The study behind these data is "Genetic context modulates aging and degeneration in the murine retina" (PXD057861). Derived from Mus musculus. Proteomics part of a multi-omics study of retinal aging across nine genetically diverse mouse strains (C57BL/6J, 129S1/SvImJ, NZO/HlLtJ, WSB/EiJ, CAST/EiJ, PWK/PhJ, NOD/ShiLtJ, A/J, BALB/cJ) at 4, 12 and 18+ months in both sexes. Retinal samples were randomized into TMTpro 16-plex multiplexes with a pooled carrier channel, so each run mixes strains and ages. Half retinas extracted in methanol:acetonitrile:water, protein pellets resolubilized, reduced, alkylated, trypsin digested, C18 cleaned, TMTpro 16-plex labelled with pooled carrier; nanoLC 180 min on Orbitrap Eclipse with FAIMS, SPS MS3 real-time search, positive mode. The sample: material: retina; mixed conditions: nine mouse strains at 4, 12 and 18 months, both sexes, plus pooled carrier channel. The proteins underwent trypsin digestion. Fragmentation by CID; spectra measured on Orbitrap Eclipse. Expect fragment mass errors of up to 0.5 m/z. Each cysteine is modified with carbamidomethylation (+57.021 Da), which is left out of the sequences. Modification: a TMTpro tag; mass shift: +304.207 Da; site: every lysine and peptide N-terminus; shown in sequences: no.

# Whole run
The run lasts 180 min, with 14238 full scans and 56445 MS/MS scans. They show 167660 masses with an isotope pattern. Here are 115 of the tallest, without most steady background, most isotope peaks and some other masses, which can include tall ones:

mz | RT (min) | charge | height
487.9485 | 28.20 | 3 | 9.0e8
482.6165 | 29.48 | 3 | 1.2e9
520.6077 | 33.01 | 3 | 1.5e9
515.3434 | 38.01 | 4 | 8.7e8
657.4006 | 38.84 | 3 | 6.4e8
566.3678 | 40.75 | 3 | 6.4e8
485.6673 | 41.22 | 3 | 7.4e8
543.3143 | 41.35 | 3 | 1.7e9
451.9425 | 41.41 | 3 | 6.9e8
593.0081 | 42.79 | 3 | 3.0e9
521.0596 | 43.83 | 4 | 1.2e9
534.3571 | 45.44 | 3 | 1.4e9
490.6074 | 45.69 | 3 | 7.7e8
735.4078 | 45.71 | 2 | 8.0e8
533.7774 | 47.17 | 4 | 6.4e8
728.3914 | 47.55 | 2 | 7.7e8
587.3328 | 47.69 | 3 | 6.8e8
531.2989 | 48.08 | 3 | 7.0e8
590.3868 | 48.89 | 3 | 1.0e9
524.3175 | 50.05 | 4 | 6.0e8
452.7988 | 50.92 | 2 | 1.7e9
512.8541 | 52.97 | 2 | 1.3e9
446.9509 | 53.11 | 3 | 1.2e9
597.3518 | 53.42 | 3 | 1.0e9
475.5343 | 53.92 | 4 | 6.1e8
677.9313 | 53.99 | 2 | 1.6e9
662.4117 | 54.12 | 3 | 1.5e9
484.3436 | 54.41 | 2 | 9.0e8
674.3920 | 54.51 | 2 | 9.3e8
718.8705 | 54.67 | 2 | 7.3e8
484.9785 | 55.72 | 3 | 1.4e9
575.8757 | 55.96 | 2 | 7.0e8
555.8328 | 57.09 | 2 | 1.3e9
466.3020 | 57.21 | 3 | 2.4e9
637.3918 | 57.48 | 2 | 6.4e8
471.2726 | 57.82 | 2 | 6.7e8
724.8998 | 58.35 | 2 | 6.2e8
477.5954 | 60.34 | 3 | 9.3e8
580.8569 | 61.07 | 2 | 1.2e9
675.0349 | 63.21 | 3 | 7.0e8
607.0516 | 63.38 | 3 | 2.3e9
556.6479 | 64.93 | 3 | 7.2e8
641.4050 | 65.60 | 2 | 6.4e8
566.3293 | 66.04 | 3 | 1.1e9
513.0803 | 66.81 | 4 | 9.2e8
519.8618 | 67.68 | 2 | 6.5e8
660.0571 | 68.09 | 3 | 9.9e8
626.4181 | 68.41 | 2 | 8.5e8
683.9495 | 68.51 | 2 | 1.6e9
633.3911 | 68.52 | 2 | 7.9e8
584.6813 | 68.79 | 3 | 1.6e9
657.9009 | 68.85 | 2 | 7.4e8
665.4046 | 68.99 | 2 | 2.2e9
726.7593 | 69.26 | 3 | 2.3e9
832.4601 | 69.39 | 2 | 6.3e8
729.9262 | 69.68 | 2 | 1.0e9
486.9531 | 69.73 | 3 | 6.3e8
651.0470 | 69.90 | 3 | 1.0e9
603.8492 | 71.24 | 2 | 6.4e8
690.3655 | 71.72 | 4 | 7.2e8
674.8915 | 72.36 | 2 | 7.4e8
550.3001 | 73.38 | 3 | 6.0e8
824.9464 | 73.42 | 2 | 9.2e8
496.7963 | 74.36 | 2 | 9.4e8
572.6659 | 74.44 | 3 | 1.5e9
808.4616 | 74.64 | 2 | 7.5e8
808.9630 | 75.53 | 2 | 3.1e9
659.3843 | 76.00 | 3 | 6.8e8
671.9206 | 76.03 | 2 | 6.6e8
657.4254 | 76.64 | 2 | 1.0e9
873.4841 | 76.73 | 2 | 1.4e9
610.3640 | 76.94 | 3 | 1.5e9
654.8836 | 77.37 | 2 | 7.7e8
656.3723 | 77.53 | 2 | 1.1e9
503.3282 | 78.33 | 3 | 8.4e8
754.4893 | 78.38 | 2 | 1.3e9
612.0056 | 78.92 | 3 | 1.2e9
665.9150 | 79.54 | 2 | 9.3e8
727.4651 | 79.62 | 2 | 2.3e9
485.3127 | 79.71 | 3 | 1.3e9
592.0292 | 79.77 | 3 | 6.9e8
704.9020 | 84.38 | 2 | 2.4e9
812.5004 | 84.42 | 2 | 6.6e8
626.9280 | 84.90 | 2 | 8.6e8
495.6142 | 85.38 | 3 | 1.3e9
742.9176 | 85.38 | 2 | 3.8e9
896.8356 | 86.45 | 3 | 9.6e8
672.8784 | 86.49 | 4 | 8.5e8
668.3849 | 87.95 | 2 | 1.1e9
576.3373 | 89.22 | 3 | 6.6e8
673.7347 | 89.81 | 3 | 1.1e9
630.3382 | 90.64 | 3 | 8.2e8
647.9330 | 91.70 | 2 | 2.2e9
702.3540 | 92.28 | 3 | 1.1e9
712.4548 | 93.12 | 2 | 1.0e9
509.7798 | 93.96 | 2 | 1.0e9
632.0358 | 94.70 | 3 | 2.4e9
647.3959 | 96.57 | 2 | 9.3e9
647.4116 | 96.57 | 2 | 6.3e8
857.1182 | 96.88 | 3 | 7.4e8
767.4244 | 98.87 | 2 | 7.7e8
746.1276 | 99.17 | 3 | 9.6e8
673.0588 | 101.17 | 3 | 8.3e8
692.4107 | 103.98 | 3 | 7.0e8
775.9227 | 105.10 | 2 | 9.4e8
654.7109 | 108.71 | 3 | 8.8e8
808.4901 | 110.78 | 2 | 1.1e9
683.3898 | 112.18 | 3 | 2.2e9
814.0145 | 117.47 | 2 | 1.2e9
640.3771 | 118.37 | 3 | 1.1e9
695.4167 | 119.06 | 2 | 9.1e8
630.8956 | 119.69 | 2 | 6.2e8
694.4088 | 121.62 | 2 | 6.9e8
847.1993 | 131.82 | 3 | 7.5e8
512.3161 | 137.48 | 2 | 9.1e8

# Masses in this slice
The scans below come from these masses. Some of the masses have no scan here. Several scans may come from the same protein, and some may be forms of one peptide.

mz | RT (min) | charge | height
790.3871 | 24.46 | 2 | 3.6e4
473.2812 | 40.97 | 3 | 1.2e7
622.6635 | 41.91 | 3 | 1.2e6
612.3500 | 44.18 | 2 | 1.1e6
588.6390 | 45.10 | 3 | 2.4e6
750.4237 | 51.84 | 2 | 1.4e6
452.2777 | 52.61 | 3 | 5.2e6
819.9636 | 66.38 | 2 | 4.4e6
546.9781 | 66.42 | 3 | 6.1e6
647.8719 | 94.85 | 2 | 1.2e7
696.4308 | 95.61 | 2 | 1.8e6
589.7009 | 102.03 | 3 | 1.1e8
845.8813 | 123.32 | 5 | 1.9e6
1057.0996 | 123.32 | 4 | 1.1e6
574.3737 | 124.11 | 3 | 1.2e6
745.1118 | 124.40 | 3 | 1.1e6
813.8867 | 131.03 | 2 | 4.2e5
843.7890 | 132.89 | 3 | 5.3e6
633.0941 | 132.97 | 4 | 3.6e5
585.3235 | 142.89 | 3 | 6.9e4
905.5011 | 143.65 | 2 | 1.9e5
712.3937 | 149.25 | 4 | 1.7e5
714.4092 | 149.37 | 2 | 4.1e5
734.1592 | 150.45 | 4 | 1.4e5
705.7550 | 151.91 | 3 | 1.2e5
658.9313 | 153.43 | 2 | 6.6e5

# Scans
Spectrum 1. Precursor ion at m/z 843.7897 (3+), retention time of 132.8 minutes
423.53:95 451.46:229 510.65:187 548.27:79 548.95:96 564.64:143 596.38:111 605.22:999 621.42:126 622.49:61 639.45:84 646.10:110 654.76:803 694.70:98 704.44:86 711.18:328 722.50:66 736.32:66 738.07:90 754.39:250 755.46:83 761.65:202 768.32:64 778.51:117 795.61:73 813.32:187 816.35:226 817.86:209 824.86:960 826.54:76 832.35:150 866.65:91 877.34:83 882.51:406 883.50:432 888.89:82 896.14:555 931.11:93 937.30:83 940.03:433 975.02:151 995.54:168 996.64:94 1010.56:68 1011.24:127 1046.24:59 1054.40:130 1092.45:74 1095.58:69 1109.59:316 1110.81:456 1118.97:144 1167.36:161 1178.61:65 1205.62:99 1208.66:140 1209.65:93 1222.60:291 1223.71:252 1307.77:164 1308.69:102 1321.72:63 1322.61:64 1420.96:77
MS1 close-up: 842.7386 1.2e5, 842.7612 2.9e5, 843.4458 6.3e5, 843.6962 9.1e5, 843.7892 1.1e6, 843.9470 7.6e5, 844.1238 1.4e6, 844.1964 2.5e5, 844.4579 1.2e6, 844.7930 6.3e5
Best hit: IYLTADNLVLNLQDESFTR (firm)
Peak labels:
639.45	y5+
754.39	y6+
882.51	y7+
995.54	y8+
1109.59	y9+
1222.60	y10+
1321.72	y11+
832.35	y14++
975.02	y17++
795.61	b4+
866.65	b5+
1095.58	b7+
1208.66	b8+
1307.77	b9+
654.76	b9++
1420.96	b10+
711.18	b10++
768.32	b11++
824.86	b12++
888.89	b13++
1010.56	b15++
1054.40	b16++
621.42	y5-H2O+
736.32	y6-H2O+
1092.45	y9-NH3+
1205.62	y10-NH3+
937.30	b14-H2O++
622.49	y5-H2O+ M+1
755.46	y6+ M+1
996.64	y8+ M+1
1209.65	b8+ M+1
1223.71	y10+ M+1
1308.69	b9+ M+1
1322.61	y11+ M+1

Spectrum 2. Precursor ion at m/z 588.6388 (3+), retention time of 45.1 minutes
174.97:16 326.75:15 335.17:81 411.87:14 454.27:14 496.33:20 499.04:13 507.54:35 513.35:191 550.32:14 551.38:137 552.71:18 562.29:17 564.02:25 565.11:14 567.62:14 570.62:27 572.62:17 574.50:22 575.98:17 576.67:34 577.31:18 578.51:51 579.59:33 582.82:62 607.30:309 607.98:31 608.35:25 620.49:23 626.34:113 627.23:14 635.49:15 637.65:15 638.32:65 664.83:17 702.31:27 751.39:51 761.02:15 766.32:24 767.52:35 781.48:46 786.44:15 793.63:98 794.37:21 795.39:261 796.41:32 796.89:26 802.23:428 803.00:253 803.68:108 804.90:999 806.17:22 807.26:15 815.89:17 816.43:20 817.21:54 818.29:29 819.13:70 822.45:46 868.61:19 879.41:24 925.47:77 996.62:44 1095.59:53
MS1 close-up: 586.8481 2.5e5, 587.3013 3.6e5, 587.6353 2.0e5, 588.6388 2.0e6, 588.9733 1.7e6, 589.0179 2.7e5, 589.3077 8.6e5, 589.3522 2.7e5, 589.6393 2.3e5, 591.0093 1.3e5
Best hit: MDSIAGSERPGPSR (firm)
Peak labels:
513.35	y5+
335.17	y6++
507.54	y10++
564.02	y11++
607.30	y12++
551.38	b2+
638.32	b3+
751.39	b4+
822.45	b5+
879.41	b6+
1095.59	b8+
626.34	b9++
795.39	b13++
925.47	y9-NH3+

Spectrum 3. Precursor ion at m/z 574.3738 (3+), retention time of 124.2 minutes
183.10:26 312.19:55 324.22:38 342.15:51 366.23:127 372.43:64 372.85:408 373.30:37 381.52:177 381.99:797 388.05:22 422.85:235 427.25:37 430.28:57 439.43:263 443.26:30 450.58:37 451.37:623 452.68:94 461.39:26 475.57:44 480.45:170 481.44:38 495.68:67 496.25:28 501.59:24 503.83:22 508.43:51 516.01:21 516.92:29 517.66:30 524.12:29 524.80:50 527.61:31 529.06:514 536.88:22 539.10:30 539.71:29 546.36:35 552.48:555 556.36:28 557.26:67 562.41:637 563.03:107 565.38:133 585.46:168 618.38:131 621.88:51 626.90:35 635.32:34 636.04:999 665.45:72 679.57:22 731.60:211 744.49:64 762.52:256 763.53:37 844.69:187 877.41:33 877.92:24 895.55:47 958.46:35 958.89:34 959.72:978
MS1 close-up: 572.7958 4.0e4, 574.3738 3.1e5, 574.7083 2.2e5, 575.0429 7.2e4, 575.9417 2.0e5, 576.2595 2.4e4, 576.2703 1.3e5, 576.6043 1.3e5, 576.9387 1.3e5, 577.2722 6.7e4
Best hit: ISIILDPLTK (firm)
Peak labels:
451.37	y1+
665.45	y3+
762.52	y4+
381.99	y4++
439.43	y5++
618.38	b3+
731.60	b4+
366.23	b4++
844.69	b5+
422.85	b5++
959.72	b6+
480.45	b6++
529.06	b7++
585.46	b8++
636.04	b9++
552.48	y2+ or y7++
763.53	y4+ M+1

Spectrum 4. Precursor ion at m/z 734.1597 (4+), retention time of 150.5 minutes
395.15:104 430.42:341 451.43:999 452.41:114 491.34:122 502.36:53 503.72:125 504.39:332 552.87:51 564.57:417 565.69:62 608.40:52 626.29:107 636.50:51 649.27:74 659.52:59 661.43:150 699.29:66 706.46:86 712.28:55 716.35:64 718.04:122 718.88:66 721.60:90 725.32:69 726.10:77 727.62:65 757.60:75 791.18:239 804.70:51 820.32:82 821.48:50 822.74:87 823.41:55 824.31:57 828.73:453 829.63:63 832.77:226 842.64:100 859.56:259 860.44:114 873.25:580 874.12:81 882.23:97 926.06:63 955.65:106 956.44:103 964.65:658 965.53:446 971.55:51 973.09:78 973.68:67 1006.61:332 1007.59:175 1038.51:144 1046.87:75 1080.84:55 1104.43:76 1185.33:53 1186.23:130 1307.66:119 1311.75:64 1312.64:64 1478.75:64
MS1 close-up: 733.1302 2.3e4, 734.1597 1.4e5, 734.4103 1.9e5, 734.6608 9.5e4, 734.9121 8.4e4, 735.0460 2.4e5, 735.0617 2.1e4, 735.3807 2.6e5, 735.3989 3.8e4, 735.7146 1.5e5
Best hit: SVPAEAFPAFLQTVSLEDYLK (good)
Peak labels:
451.43	y1+
564.57	y2+
727.62	y3+
842.64	y4+
971.55	y5+
964.65	y14++
1038.51	y15++
491.34	b2+
659.52	b4+
859.56	b6+
430.42	b6++
1006.61	b7+
661.43	b10++
718.04	b11++
832.77	b13++
882.23	b14++
1046.87	b17++
955.65	y14-H2O++
873.25	b14-H2O++
973.09	b16-H2O++
452.41	y1+ M+1
565.69	y2+ M+1
860.44	b6+ M+1
1007.59	b7+ M+1

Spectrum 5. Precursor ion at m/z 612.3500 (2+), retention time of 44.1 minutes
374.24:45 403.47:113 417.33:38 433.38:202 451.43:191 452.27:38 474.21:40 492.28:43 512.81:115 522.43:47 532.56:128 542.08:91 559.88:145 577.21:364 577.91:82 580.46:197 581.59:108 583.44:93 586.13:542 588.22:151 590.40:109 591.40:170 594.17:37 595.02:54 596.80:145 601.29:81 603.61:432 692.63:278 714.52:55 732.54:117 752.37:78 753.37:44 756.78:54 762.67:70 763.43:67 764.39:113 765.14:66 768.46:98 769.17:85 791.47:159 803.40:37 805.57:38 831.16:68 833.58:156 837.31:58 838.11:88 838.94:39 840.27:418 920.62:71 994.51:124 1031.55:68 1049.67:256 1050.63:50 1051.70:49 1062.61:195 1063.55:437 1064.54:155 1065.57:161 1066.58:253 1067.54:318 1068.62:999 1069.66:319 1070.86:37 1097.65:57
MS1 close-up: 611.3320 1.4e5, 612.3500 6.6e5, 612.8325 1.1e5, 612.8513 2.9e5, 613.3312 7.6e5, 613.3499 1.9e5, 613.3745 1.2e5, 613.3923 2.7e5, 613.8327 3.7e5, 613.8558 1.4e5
Best hit: QVSLTSER (firm)
Peak labels:
492.28	y4+
791.47	y7+
433.38	b1+
532.56	b2+
732.54	b4+
833.58	b5+
920.62	b6+
1049.67	b7+
374.24	y3-NH3+
714.52	b4-H2O+
591.40	a3+
805.57	a5+
603.61	prec-H2O++
1050.63	b7+ M+1

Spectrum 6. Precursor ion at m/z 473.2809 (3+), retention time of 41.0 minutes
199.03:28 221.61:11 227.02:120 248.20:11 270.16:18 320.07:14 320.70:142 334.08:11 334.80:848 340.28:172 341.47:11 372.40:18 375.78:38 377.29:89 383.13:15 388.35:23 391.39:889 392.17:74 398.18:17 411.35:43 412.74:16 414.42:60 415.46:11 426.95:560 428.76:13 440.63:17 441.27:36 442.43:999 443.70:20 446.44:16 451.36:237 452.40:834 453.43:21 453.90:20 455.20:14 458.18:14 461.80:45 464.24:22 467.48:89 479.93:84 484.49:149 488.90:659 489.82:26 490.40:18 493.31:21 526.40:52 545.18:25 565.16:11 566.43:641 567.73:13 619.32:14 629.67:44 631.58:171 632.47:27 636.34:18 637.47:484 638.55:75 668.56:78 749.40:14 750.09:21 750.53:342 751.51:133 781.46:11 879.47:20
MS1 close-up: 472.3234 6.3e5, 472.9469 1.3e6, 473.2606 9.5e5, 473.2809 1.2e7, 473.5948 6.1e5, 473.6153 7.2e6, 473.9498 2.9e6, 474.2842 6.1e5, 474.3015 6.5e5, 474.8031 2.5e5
Best hit: HPELADK (firm)
Peak labels:
451.36	y1+
566.43	y2+
637.47	y3+
750.53	y4+
375.78	y4++
879.47	y5+
488.90	y6++
442.43	b1+
668.56	b3+
334.80	b3++
391.39	b4++
426.95	b5++
484.49	b6++
479.93	y6-H2O++
414.42	a1+
467.48	prec-H2O+++
638.55	y3+ M+1
751.51	y4+ M+1

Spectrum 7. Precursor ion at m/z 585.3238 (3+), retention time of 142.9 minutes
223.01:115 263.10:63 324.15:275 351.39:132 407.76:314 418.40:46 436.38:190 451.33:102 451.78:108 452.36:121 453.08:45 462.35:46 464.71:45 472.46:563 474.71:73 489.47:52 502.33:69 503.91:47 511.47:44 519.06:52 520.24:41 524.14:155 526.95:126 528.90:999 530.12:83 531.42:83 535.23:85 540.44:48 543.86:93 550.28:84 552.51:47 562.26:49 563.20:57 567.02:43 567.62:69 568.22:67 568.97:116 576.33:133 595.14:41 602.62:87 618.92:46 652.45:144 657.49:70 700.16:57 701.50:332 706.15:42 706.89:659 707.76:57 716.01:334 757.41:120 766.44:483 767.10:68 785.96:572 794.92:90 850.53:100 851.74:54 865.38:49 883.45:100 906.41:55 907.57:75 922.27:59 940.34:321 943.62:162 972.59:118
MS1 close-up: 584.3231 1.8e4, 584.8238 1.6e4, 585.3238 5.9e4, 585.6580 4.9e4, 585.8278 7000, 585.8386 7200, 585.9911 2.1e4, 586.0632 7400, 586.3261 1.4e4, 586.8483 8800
Best hit: LIAVIGDEDTVTGF (good)
Peak labels:
223.01	y2+
324.15	y3+
524.14	y5+
883.45	y8+
940.34	y9+
418.40	b1+
531.42	b2+
701.50	b4+
351.39	b4++
407.76	b5++
716.01	b11++
766.44	b12++
794.92	b13++
865.38	y8-H2O+
706.89	b11-H2O++
757.41	b12-H2O++
785.96	b13-H2O++

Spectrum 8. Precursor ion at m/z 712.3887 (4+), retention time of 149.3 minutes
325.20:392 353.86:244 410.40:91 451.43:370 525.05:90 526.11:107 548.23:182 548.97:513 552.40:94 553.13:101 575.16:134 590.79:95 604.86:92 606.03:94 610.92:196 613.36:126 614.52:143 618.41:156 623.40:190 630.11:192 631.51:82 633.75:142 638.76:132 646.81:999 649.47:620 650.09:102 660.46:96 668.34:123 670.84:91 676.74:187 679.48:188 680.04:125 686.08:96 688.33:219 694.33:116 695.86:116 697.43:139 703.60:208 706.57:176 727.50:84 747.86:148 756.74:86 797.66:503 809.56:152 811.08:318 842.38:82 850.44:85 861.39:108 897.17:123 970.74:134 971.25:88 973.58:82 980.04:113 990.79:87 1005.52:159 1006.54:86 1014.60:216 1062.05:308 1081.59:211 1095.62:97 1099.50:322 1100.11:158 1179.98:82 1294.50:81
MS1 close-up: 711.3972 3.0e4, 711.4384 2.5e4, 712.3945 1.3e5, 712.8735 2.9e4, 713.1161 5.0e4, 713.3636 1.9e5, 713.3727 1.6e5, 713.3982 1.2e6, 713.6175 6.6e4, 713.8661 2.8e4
Best hit: LLDGMNFMAQSVSELSLGPTK (firm)
Peak labels:
451.43	y1+
552.40	y2+
649.47	y3+
325.20	y3++
706.57	y4+
353.86	y4++
410.40	y5++
575.16	y8++
668.34	y10++
811.08	y13++
646.81	b3+
703.60	b4+
1095.62	b7+
971.25	b15++
1014.60	b16++
1099.50	b18++
631.51	y3-H2O+
797.66	b12-H2O++
1062.05	b17-H2O++
618.41	a3+ or y9++

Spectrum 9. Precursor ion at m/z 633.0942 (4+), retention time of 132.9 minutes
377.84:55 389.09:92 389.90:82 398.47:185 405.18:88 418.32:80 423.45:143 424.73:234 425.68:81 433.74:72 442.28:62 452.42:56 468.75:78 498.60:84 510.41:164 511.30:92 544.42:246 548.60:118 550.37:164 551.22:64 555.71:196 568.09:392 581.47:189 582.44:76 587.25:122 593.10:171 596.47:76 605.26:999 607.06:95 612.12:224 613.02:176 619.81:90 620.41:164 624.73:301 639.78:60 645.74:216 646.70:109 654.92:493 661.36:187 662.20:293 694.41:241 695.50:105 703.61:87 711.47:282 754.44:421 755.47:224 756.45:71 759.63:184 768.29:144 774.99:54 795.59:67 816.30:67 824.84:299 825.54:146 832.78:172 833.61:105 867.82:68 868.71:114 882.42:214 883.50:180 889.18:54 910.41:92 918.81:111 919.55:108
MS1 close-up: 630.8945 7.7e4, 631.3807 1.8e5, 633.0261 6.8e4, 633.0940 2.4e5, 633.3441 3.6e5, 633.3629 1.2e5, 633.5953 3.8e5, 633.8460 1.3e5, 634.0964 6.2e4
The same neutral mass as scan 1, in a different charge state and at about the same time. The peaks in common include that scan's b4+, b11++, b12++, y6+, y7+ and y14++.
Best hit: IYLTADNLVLNLQDESFTR (firm)
Peak labels:
423.45	y3+
510.41	y4+
754.44	y6+
377.84	y6++
882.42	y7+
612.12	y10++
661.36	y11++
774.99	y13++
832.78	y14++
918.81	y16++
418.32	b1+
581.47	b2+
694.41	b3+
795.59	b4+
768.29	b11++
824.84	b12++
582.44	b2+ M+1
695.50	b3+ M+1
755.47	y6+ M+1

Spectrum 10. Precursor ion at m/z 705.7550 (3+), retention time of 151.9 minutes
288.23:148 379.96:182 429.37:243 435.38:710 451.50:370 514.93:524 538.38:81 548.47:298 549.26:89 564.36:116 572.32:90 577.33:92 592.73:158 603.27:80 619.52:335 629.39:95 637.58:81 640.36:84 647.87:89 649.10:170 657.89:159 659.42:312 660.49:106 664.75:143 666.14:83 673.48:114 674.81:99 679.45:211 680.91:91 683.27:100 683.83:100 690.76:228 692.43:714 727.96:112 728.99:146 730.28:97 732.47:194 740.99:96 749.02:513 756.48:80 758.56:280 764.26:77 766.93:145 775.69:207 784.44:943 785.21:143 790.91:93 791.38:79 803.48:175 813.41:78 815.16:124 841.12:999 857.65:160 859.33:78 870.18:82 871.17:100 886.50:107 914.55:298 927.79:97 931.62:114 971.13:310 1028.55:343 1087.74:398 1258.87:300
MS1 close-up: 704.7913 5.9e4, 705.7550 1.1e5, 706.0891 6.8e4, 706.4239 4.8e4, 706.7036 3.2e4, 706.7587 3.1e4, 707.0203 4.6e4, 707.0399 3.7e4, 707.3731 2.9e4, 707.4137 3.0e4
Best hit: LLQVVDDPQALAIFLR (firm)
Peak labels:
288.23	y2+
435.38	y3+
548.47	y4+
619.52	y5+
732.47	y6+
803.48	y7+
931.62	y8+
1028.55	y9+
514.93	y9++
572.32	y10++
1258.87	y11+
679.45	y12++
728.99	y13++
659.42	b3+
758.56	b4+
857.65	b5+
1087.74	b7+
692.43	b10++
749.02	b11++
784.44	b12++
841.12	b13++
971.13	b15++
775.69	b12-H2O++
914.55	b14++ or y8-NH3+
660.49	b3+ M+1

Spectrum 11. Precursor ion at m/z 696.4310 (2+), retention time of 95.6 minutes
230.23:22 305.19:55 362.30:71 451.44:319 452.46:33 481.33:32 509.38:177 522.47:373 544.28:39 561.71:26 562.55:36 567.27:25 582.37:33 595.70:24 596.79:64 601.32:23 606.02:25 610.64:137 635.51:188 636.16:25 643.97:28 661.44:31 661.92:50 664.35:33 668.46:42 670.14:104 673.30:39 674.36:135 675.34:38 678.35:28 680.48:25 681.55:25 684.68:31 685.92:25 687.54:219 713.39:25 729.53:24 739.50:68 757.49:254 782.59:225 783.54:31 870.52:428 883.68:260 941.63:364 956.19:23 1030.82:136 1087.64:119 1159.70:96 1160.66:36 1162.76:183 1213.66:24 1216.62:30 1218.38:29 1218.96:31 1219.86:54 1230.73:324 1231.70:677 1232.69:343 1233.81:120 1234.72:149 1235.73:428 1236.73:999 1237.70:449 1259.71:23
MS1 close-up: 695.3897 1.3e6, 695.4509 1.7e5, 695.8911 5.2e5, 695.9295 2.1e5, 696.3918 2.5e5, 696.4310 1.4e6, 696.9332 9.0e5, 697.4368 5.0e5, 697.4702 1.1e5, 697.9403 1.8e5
Best hit: GFTFLAK (firm)
Peak labels:
451.44	y1+
522.47	y2+
635.51	y3+
782.59	y4+
883.68	y5+
1030.82	y6+
362.30	b1+
509.38	b2+
610.64	b3+
757.49	b4+
870.52	b5+
941.63	b6+
739.50	b4-H2O+
481.33	a2+
582.37	a3+
729.53	a4+
687.54	prec-H2O++
452.46	y1+ M+1
783.54	y4+ M+1

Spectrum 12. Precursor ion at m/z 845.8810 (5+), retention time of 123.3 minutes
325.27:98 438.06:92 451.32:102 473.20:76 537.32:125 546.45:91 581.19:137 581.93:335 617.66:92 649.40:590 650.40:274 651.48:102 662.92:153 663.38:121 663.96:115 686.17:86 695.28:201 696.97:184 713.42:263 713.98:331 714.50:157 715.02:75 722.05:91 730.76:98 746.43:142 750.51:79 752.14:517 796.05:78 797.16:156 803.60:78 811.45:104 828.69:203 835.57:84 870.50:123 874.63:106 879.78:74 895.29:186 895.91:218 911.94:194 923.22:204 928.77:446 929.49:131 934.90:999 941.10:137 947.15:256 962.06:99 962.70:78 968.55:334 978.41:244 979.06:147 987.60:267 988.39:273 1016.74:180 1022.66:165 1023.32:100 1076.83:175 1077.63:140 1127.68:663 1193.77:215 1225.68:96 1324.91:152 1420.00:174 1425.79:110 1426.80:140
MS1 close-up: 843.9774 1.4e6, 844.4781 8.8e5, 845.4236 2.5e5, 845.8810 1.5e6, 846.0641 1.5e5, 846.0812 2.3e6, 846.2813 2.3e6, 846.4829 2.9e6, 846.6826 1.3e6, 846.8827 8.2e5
Best hit: LAGAWASEAYTPQGLKPVSTEAPPIIFATPTK (good)
Peak labels:
451.32	y1+
649.40	y3+
325.27	y3++
750.51	y4+
968.55	y6+
546.45	b3+
874.63	b6+
1425.79	b11+
1225.68	b18++
650.40	y3+ M+1

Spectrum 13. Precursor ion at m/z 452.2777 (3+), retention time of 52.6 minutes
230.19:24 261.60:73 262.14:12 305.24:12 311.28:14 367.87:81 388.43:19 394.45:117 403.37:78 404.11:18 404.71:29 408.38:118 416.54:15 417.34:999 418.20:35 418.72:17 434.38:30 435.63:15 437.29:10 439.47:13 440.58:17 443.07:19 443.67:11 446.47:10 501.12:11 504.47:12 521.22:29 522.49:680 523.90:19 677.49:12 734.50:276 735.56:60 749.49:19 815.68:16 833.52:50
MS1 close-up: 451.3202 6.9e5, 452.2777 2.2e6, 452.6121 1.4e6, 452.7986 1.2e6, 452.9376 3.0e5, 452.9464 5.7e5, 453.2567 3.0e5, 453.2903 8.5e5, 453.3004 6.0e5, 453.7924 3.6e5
Best hit: ESVNGLK (tentative)
Peak labels:
417.34	y5++
521.22	b2+
734.50	b4+
367.87	b4++

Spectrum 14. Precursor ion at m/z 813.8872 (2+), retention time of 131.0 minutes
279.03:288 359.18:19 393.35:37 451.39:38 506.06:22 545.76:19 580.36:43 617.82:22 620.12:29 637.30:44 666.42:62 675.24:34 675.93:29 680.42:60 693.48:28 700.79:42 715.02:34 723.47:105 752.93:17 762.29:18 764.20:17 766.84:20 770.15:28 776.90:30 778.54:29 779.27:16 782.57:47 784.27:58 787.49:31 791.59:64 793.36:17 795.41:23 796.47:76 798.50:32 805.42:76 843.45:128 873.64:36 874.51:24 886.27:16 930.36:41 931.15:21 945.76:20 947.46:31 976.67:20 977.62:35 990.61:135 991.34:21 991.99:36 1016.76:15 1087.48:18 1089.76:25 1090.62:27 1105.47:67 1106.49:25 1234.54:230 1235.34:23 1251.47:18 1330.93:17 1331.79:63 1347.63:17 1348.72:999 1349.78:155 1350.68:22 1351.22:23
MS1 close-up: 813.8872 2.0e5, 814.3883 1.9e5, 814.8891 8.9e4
Best hit: IDFYFDENPY (firm)
Peak labels:
279.03	y2+
393.35	y3+
637.30	y5+
784.27	y6+
947.46	y7+
680.42	b3+
843.45	b4+
990.61	b5+
1105.47	b6+
1234.54	b7+
1348.72	b8+
930.36	y7-NH3+
1106.49	b6+ M+1
1235.34	b7+ M+1
1349.78	b8+ M+1

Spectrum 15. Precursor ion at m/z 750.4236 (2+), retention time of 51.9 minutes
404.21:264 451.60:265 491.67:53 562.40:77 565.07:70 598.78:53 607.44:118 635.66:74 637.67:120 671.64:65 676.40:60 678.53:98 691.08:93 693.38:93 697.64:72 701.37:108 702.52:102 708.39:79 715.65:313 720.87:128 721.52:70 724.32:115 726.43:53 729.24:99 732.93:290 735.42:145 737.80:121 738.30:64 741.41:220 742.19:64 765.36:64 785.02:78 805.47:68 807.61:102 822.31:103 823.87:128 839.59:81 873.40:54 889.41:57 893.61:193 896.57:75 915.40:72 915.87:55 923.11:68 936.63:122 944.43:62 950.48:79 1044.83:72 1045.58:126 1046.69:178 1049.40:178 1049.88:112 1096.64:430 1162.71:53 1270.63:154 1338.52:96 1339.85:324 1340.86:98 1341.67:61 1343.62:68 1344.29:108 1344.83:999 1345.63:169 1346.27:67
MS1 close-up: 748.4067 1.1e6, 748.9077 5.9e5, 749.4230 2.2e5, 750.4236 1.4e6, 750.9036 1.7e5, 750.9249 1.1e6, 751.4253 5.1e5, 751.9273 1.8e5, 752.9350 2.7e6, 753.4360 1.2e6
Best hit: VCEEAGVK (firm)
Peak labels:
451.60	y1+
607.44	y3+
678.53	y4+
807.61	y5+
936.63	y6+
1096.64	y7+
693.38	b3+
822.31	b4+
893.61	b5+
950.48	b6+
1049.40	b7+
404.21	b1+ or y5++
741.41	prec-H2O++

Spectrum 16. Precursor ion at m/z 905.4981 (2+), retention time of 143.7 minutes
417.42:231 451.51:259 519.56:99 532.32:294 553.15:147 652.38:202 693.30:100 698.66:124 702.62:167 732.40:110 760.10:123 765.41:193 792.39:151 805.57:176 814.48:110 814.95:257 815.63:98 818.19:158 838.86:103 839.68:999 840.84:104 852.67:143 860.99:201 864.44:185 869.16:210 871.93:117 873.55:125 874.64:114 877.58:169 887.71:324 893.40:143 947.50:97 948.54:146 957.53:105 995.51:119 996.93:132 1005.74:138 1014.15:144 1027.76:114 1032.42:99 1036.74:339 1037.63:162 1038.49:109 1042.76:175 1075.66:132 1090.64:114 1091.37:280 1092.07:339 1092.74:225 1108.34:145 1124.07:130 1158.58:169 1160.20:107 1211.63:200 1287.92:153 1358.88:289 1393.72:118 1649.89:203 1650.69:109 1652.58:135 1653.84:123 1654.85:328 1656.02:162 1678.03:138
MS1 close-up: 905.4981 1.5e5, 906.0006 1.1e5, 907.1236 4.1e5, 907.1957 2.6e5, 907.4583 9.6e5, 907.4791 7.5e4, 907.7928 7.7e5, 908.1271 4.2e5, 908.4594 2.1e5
Best hit: FAELETILGDIER (firm)
Peak labels:
417.42	y3+
532.32	y4+
702.62	y6+
1158.58	y10+
1287.92	y11+
1358.88	y12+
652.38	b3+
765.41	b4+
995.51	b6+
1393.72	b10+
1090.64	b7-H2O+

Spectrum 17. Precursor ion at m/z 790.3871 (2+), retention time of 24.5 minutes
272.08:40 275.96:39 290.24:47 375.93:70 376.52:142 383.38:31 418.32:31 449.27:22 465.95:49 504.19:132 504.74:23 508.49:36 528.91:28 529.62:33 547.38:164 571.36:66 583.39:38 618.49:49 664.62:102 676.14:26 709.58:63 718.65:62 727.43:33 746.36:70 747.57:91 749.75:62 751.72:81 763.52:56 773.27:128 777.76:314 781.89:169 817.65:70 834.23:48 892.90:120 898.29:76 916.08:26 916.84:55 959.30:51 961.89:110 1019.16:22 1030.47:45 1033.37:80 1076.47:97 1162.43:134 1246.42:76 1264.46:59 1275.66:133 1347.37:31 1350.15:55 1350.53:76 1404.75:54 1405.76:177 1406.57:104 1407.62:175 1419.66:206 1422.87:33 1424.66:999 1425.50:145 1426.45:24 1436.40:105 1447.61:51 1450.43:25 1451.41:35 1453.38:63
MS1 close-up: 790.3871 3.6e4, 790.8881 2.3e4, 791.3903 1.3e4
Best hit: AQGGQASEEGADR (firm)
Peak labels:
290.24	y2+
418.32	y4+
547.38	y5+
763.52	y7+
834.23	y8+
1076.47	y11+
376.52	b1+
504.19	b2+
618.49	b4+
817.65	b6+
1033.37	b8+
1162.43	b9+
1405.76	b12+
272.08	y2-H2O+
1406.57	b12+ M+1

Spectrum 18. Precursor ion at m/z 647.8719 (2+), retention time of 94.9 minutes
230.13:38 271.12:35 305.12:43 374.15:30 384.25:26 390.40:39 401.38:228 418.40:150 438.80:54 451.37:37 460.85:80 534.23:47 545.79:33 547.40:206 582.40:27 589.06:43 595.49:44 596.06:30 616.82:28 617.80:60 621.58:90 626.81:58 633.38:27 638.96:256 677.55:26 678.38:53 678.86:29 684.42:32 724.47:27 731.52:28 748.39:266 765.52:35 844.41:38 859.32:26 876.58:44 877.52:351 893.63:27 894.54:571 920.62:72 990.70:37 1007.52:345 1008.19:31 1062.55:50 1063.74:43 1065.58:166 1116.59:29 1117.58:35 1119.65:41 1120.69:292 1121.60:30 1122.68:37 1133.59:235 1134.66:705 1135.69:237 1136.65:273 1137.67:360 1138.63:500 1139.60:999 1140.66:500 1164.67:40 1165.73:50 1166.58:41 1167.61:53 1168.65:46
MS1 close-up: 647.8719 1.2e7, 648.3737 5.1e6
Best hit: LEMSELLR (firm)
Peak labels:
401.38	y3+
748.39	y6+
877.52	y7+
418.40	b1+
547.40	b2+
678.38	b3+
765.52	b4+
894.54	b5+
1007.52	b6+
1120.69	b7+
384.25	y3-NH3+
731.52	y6-NH3+
876.58	b5-H2O+
390.40	a1+
638.96	prec-H2O++
1121.60	b7+ M+1

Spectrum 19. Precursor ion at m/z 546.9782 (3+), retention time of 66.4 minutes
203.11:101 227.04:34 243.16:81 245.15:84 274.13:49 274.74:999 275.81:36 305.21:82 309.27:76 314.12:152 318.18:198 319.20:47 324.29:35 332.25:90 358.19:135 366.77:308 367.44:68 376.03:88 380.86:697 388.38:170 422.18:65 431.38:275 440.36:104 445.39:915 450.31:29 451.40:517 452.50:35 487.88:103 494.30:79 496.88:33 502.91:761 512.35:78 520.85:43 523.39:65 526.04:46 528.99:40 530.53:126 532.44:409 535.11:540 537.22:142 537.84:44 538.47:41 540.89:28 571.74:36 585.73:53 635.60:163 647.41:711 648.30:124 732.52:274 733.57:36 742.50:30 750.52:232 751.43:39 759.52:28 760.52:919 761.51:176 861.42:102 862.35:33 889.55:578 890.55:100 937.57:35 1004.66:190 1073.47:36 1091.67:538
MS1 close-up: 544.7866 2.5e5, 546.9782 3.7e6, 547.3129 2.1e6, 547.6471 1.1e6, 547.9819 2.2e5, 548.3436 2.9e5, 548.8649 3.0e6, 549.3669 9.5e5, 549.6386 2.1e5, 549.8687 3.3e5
Best hit: AGDVLEDSPK (good); AGVDLEDSPK (speculative)
Two adjacent residues could be the other way round.
Peak labels for the first candidate:
451.40	y1+
635.60	y3+
318.18	y3++
750.52	y4+
376.03	y4++
440.36	y5++
496.88	y6++
647.41	b4+
760.52	b5+
380.86	b5++
889.55	b6+
445.39	b6++
1004.66	b7+
502.91	b7++
530.53	y2-H2O+
732.52	y4-H2O+
431.38	y5-H2O++
487.88	y6-H2O++
742.50	b5-H2O+
274.74	y2++ or b3++
1091.67	y7+ or b8+
452.50	y1+ M+1
648.30	b4+ M+1
751.43	y4+ M+1
761.51	b5+ M+1
890.55	b6+ M+1

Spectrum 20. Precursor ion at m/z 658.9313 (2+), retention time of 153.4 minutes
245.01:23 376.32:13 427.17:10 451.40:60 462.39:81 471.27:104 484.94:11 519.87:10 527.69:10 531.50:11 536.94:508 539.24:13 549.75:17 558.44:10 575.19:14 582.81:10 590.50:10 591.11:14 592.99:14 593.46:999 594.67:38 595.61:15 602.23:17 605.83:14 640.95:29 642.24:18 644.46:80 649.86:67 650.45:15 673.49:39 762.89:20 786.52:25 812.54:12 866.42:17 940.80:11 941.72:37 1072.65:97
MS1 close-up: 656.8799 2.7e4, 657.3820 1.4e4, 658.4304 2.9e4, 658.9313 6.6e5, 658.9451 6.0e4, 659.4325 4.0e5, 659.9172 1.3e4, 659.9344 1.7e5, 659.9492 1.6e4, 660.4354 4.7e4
Best hit: IILPSLMLL (speculative); IIIPSLMLL (speculative)
Mass alone cannot separate the I and L versions.
Peak labels for the first candidate:
245.01	y2+
673.49	y6+
786.52	y7+
644.46	b3+
941.72	b6+
1072.65	b7+
471.27	y4-H2O+
649.86	prec-H2O++

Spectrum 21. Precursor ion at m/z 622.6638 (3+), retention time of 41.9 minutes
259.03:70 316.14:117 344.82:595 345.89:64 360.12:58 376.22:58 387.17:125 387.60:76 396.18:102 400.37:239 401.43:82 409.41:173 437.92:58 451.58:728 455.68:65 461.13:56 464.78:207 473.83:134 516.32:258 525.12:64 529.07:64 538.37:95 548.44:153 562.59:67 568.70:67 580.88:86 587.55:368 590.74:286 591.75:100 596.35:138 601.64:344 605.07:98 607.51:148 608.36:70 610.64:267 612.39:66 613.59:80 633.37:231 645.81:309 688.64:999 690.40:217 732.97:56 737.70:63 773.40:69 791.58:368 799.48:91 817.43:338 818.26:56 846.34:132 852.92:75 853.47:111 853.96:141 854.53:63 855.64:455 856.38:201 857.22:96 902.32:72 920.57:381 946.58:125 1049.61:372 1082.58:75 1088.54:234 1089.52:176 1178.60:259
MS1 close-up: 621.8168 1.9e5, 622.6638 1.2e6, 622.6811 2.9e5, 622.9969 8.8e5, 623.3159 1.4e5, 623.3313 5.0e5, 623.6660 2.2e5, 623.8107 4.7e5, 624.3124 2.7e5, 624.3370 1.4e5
Best hit: AEGAGTEEEGT(-h2o)PK (good)
Peak labels:
451.58	y1+
548.44	y2+
688.64	y4+
344.82	y4++
817.43	y5+
409.41	y5++
946.58	y6+
473.83	y6++
538.37	y7++
376.22	b1+
562.59	b3+
633.37	b4+
690.40	b5+
791.58	b6+
396.18	b6++
920.57	b7+
461.13	b7++
1049.61	b8+
1178.60	b9+
799.48	y5-H2O+
773.40	b6-H2O+
516.32	b8-H2O++
818.26	y5+ M+1

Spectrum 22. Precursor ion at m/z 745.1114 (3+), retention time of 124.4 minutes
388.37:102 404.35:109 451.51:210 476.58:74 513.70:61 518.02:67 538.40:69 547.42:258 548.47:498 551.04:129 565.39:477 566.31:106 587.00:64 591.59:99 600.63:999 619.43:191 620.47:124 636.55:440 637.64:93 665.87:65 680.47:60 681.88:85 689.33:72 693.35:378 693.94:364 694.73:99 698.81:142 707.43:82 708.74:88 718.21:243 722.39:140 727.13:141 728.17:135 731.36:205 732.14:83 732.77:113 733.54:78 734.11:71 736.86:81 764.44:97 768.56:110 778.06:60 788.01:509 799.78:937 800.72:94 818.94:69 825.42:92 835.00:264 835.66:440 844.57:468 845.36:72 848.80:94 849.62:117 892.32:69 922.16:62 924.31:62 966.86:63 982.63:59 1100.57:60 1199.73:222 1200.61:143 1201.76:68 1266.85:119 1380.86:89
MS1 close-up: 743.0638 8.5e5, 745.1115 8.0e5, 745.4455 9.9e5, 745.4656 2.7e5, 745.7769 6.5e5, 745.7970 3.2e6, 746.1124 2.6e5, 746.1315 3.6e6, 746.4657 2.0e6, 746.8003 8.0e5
Best hit: VSVGPLDQVWVIANK (good)
Peak labels:
451.51	y1+
565.39	y2+
636.55	y3+
848.80	y5+
518.02	y6++
689.33	y9++
404.35	b1+
1100.57	b8+
551.04	b8++
1199.73	b9+
600.63	b9++
693.35	b10++
799.78	b12++
835.00	b13++
892.32	b14++
547.42	y2-H2O+
591.59	b9-H2O++
734.11	b11-H2O++
619.43	y3-NH3+ or a4+
566.31	y2+ M+1
637.64	y3+ M+1
1200.61	b9+ M+1

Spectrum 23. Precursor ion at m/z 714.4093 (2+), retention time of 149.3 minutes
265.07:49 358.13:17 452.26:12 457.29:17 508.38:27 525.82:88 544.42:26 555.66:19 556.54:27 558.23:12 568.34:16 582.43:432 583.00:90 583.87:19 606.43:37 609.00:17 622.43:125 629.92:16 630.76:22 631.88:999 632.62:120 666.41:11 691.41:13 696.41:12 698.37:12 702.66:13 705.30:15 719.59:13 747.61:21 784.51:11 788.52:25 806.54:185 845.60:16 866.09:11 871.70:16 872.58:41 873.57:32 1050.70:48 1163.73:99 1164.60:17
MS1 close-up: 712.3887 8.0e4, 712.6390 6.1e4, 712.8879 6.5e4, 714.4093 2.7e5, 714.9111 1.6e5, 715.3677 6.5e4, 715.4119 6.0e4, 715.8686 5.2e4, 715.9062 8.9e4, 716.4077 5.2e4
Best hit: TAELSPFIVF (firm)
Peak labels:
265.07	y2+
622.43	y5+
606.43	b3+
806.54	b5+
1050.70	b7+
1163.73	b8+
508.38	y4-NH3+
788.52	b5-H2O+
1164.60	b8+ M+1

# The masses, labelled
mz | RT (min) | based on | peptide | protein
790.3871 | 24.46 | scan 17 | AQGGQASEEGADR | Lyar
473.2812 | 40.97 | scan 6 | HPELADK | Small ribosomal subunit protein eS10 (A0A3B2W864)
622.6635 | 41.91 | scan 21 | AEGAGTEEEGT(-h2o)PK | Basp1
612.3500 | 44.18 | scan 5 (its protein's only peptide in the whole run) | QVSLTSER | Rp1l1 (rests on one peptide)
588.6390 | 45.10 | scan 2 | MDSIAGSERPGPSR | Htatsf1
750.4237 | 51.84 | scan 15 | VCEEAGVK | Small ribosomal subunit protein eS10 (A0A3B2W864)
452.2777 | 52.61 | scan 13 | ESVNGLK (only a guess) | Skic2, if the peptide is right
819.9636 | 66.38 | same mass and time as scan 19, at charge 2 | AGDVLEDSPK | Hdgf
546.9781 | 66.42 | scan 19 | AGDVLEDSPK | Hdgf
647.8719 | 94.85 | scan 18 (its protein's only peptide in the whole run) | LEMSELLR | Samd11 (rests on one peptide)
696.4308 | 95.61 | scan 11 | GFTFLAK | Atg7
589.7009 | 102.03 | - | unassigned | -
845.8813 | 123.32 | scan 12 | LAGAWASEAYTPQGLKPVSTEAPPIIFATPTK | Cox7a2l
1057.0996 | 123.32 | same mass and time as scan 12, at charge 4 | LAGAWASEAYTPQGLKPVSTEAPPIIFATPTK | Cox7a2l
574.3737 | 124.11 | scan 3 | ISIILDPLTK | Mtnd4
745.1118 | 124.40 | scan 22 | VSVGPLDQVWVIANK | Tecpr1
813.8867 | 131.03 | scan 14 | IDFYFDENPY | Set
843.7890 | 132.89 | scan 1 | IYLTADNLVLNLQDESFTR | Phb2
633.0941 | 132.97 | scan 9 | IYLTADNLVLNLQDESFTR | Phb2
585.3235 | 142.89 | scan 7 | LIAVIGDEDTVTGF | Atp6v1f
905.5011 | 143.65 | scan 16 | FAELETILGDIER | Crnkl1
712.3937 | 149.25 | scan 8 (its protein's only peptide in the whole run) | LLDGMNFMAQSVSELSLGPTK | Zfyve1 (rests on one peptide)
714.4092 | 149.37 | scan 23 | TAELSPFIVF | Mpp1
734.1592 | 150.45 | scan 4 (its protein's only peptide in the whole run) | SVPAEAFPAFLQTVSLEDYLK | Ndufaf6 (rests on one peptide)
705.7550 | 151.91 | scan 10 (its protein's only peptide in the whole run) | LLQVVDDPQALAIFLR | Grwd1 (rests on one peptide)
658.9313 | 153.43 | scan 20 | IILPSLMLL (only a guess) | Mtnd4, if the peptide is right

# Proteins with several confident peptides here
- Scans 6 and 15: 2 peptides of Small ribosomal subunit protein eS10 (Gm49804, A0A3B2W864). These scans cover residues 32-38 and 186-193 of its 287 residues.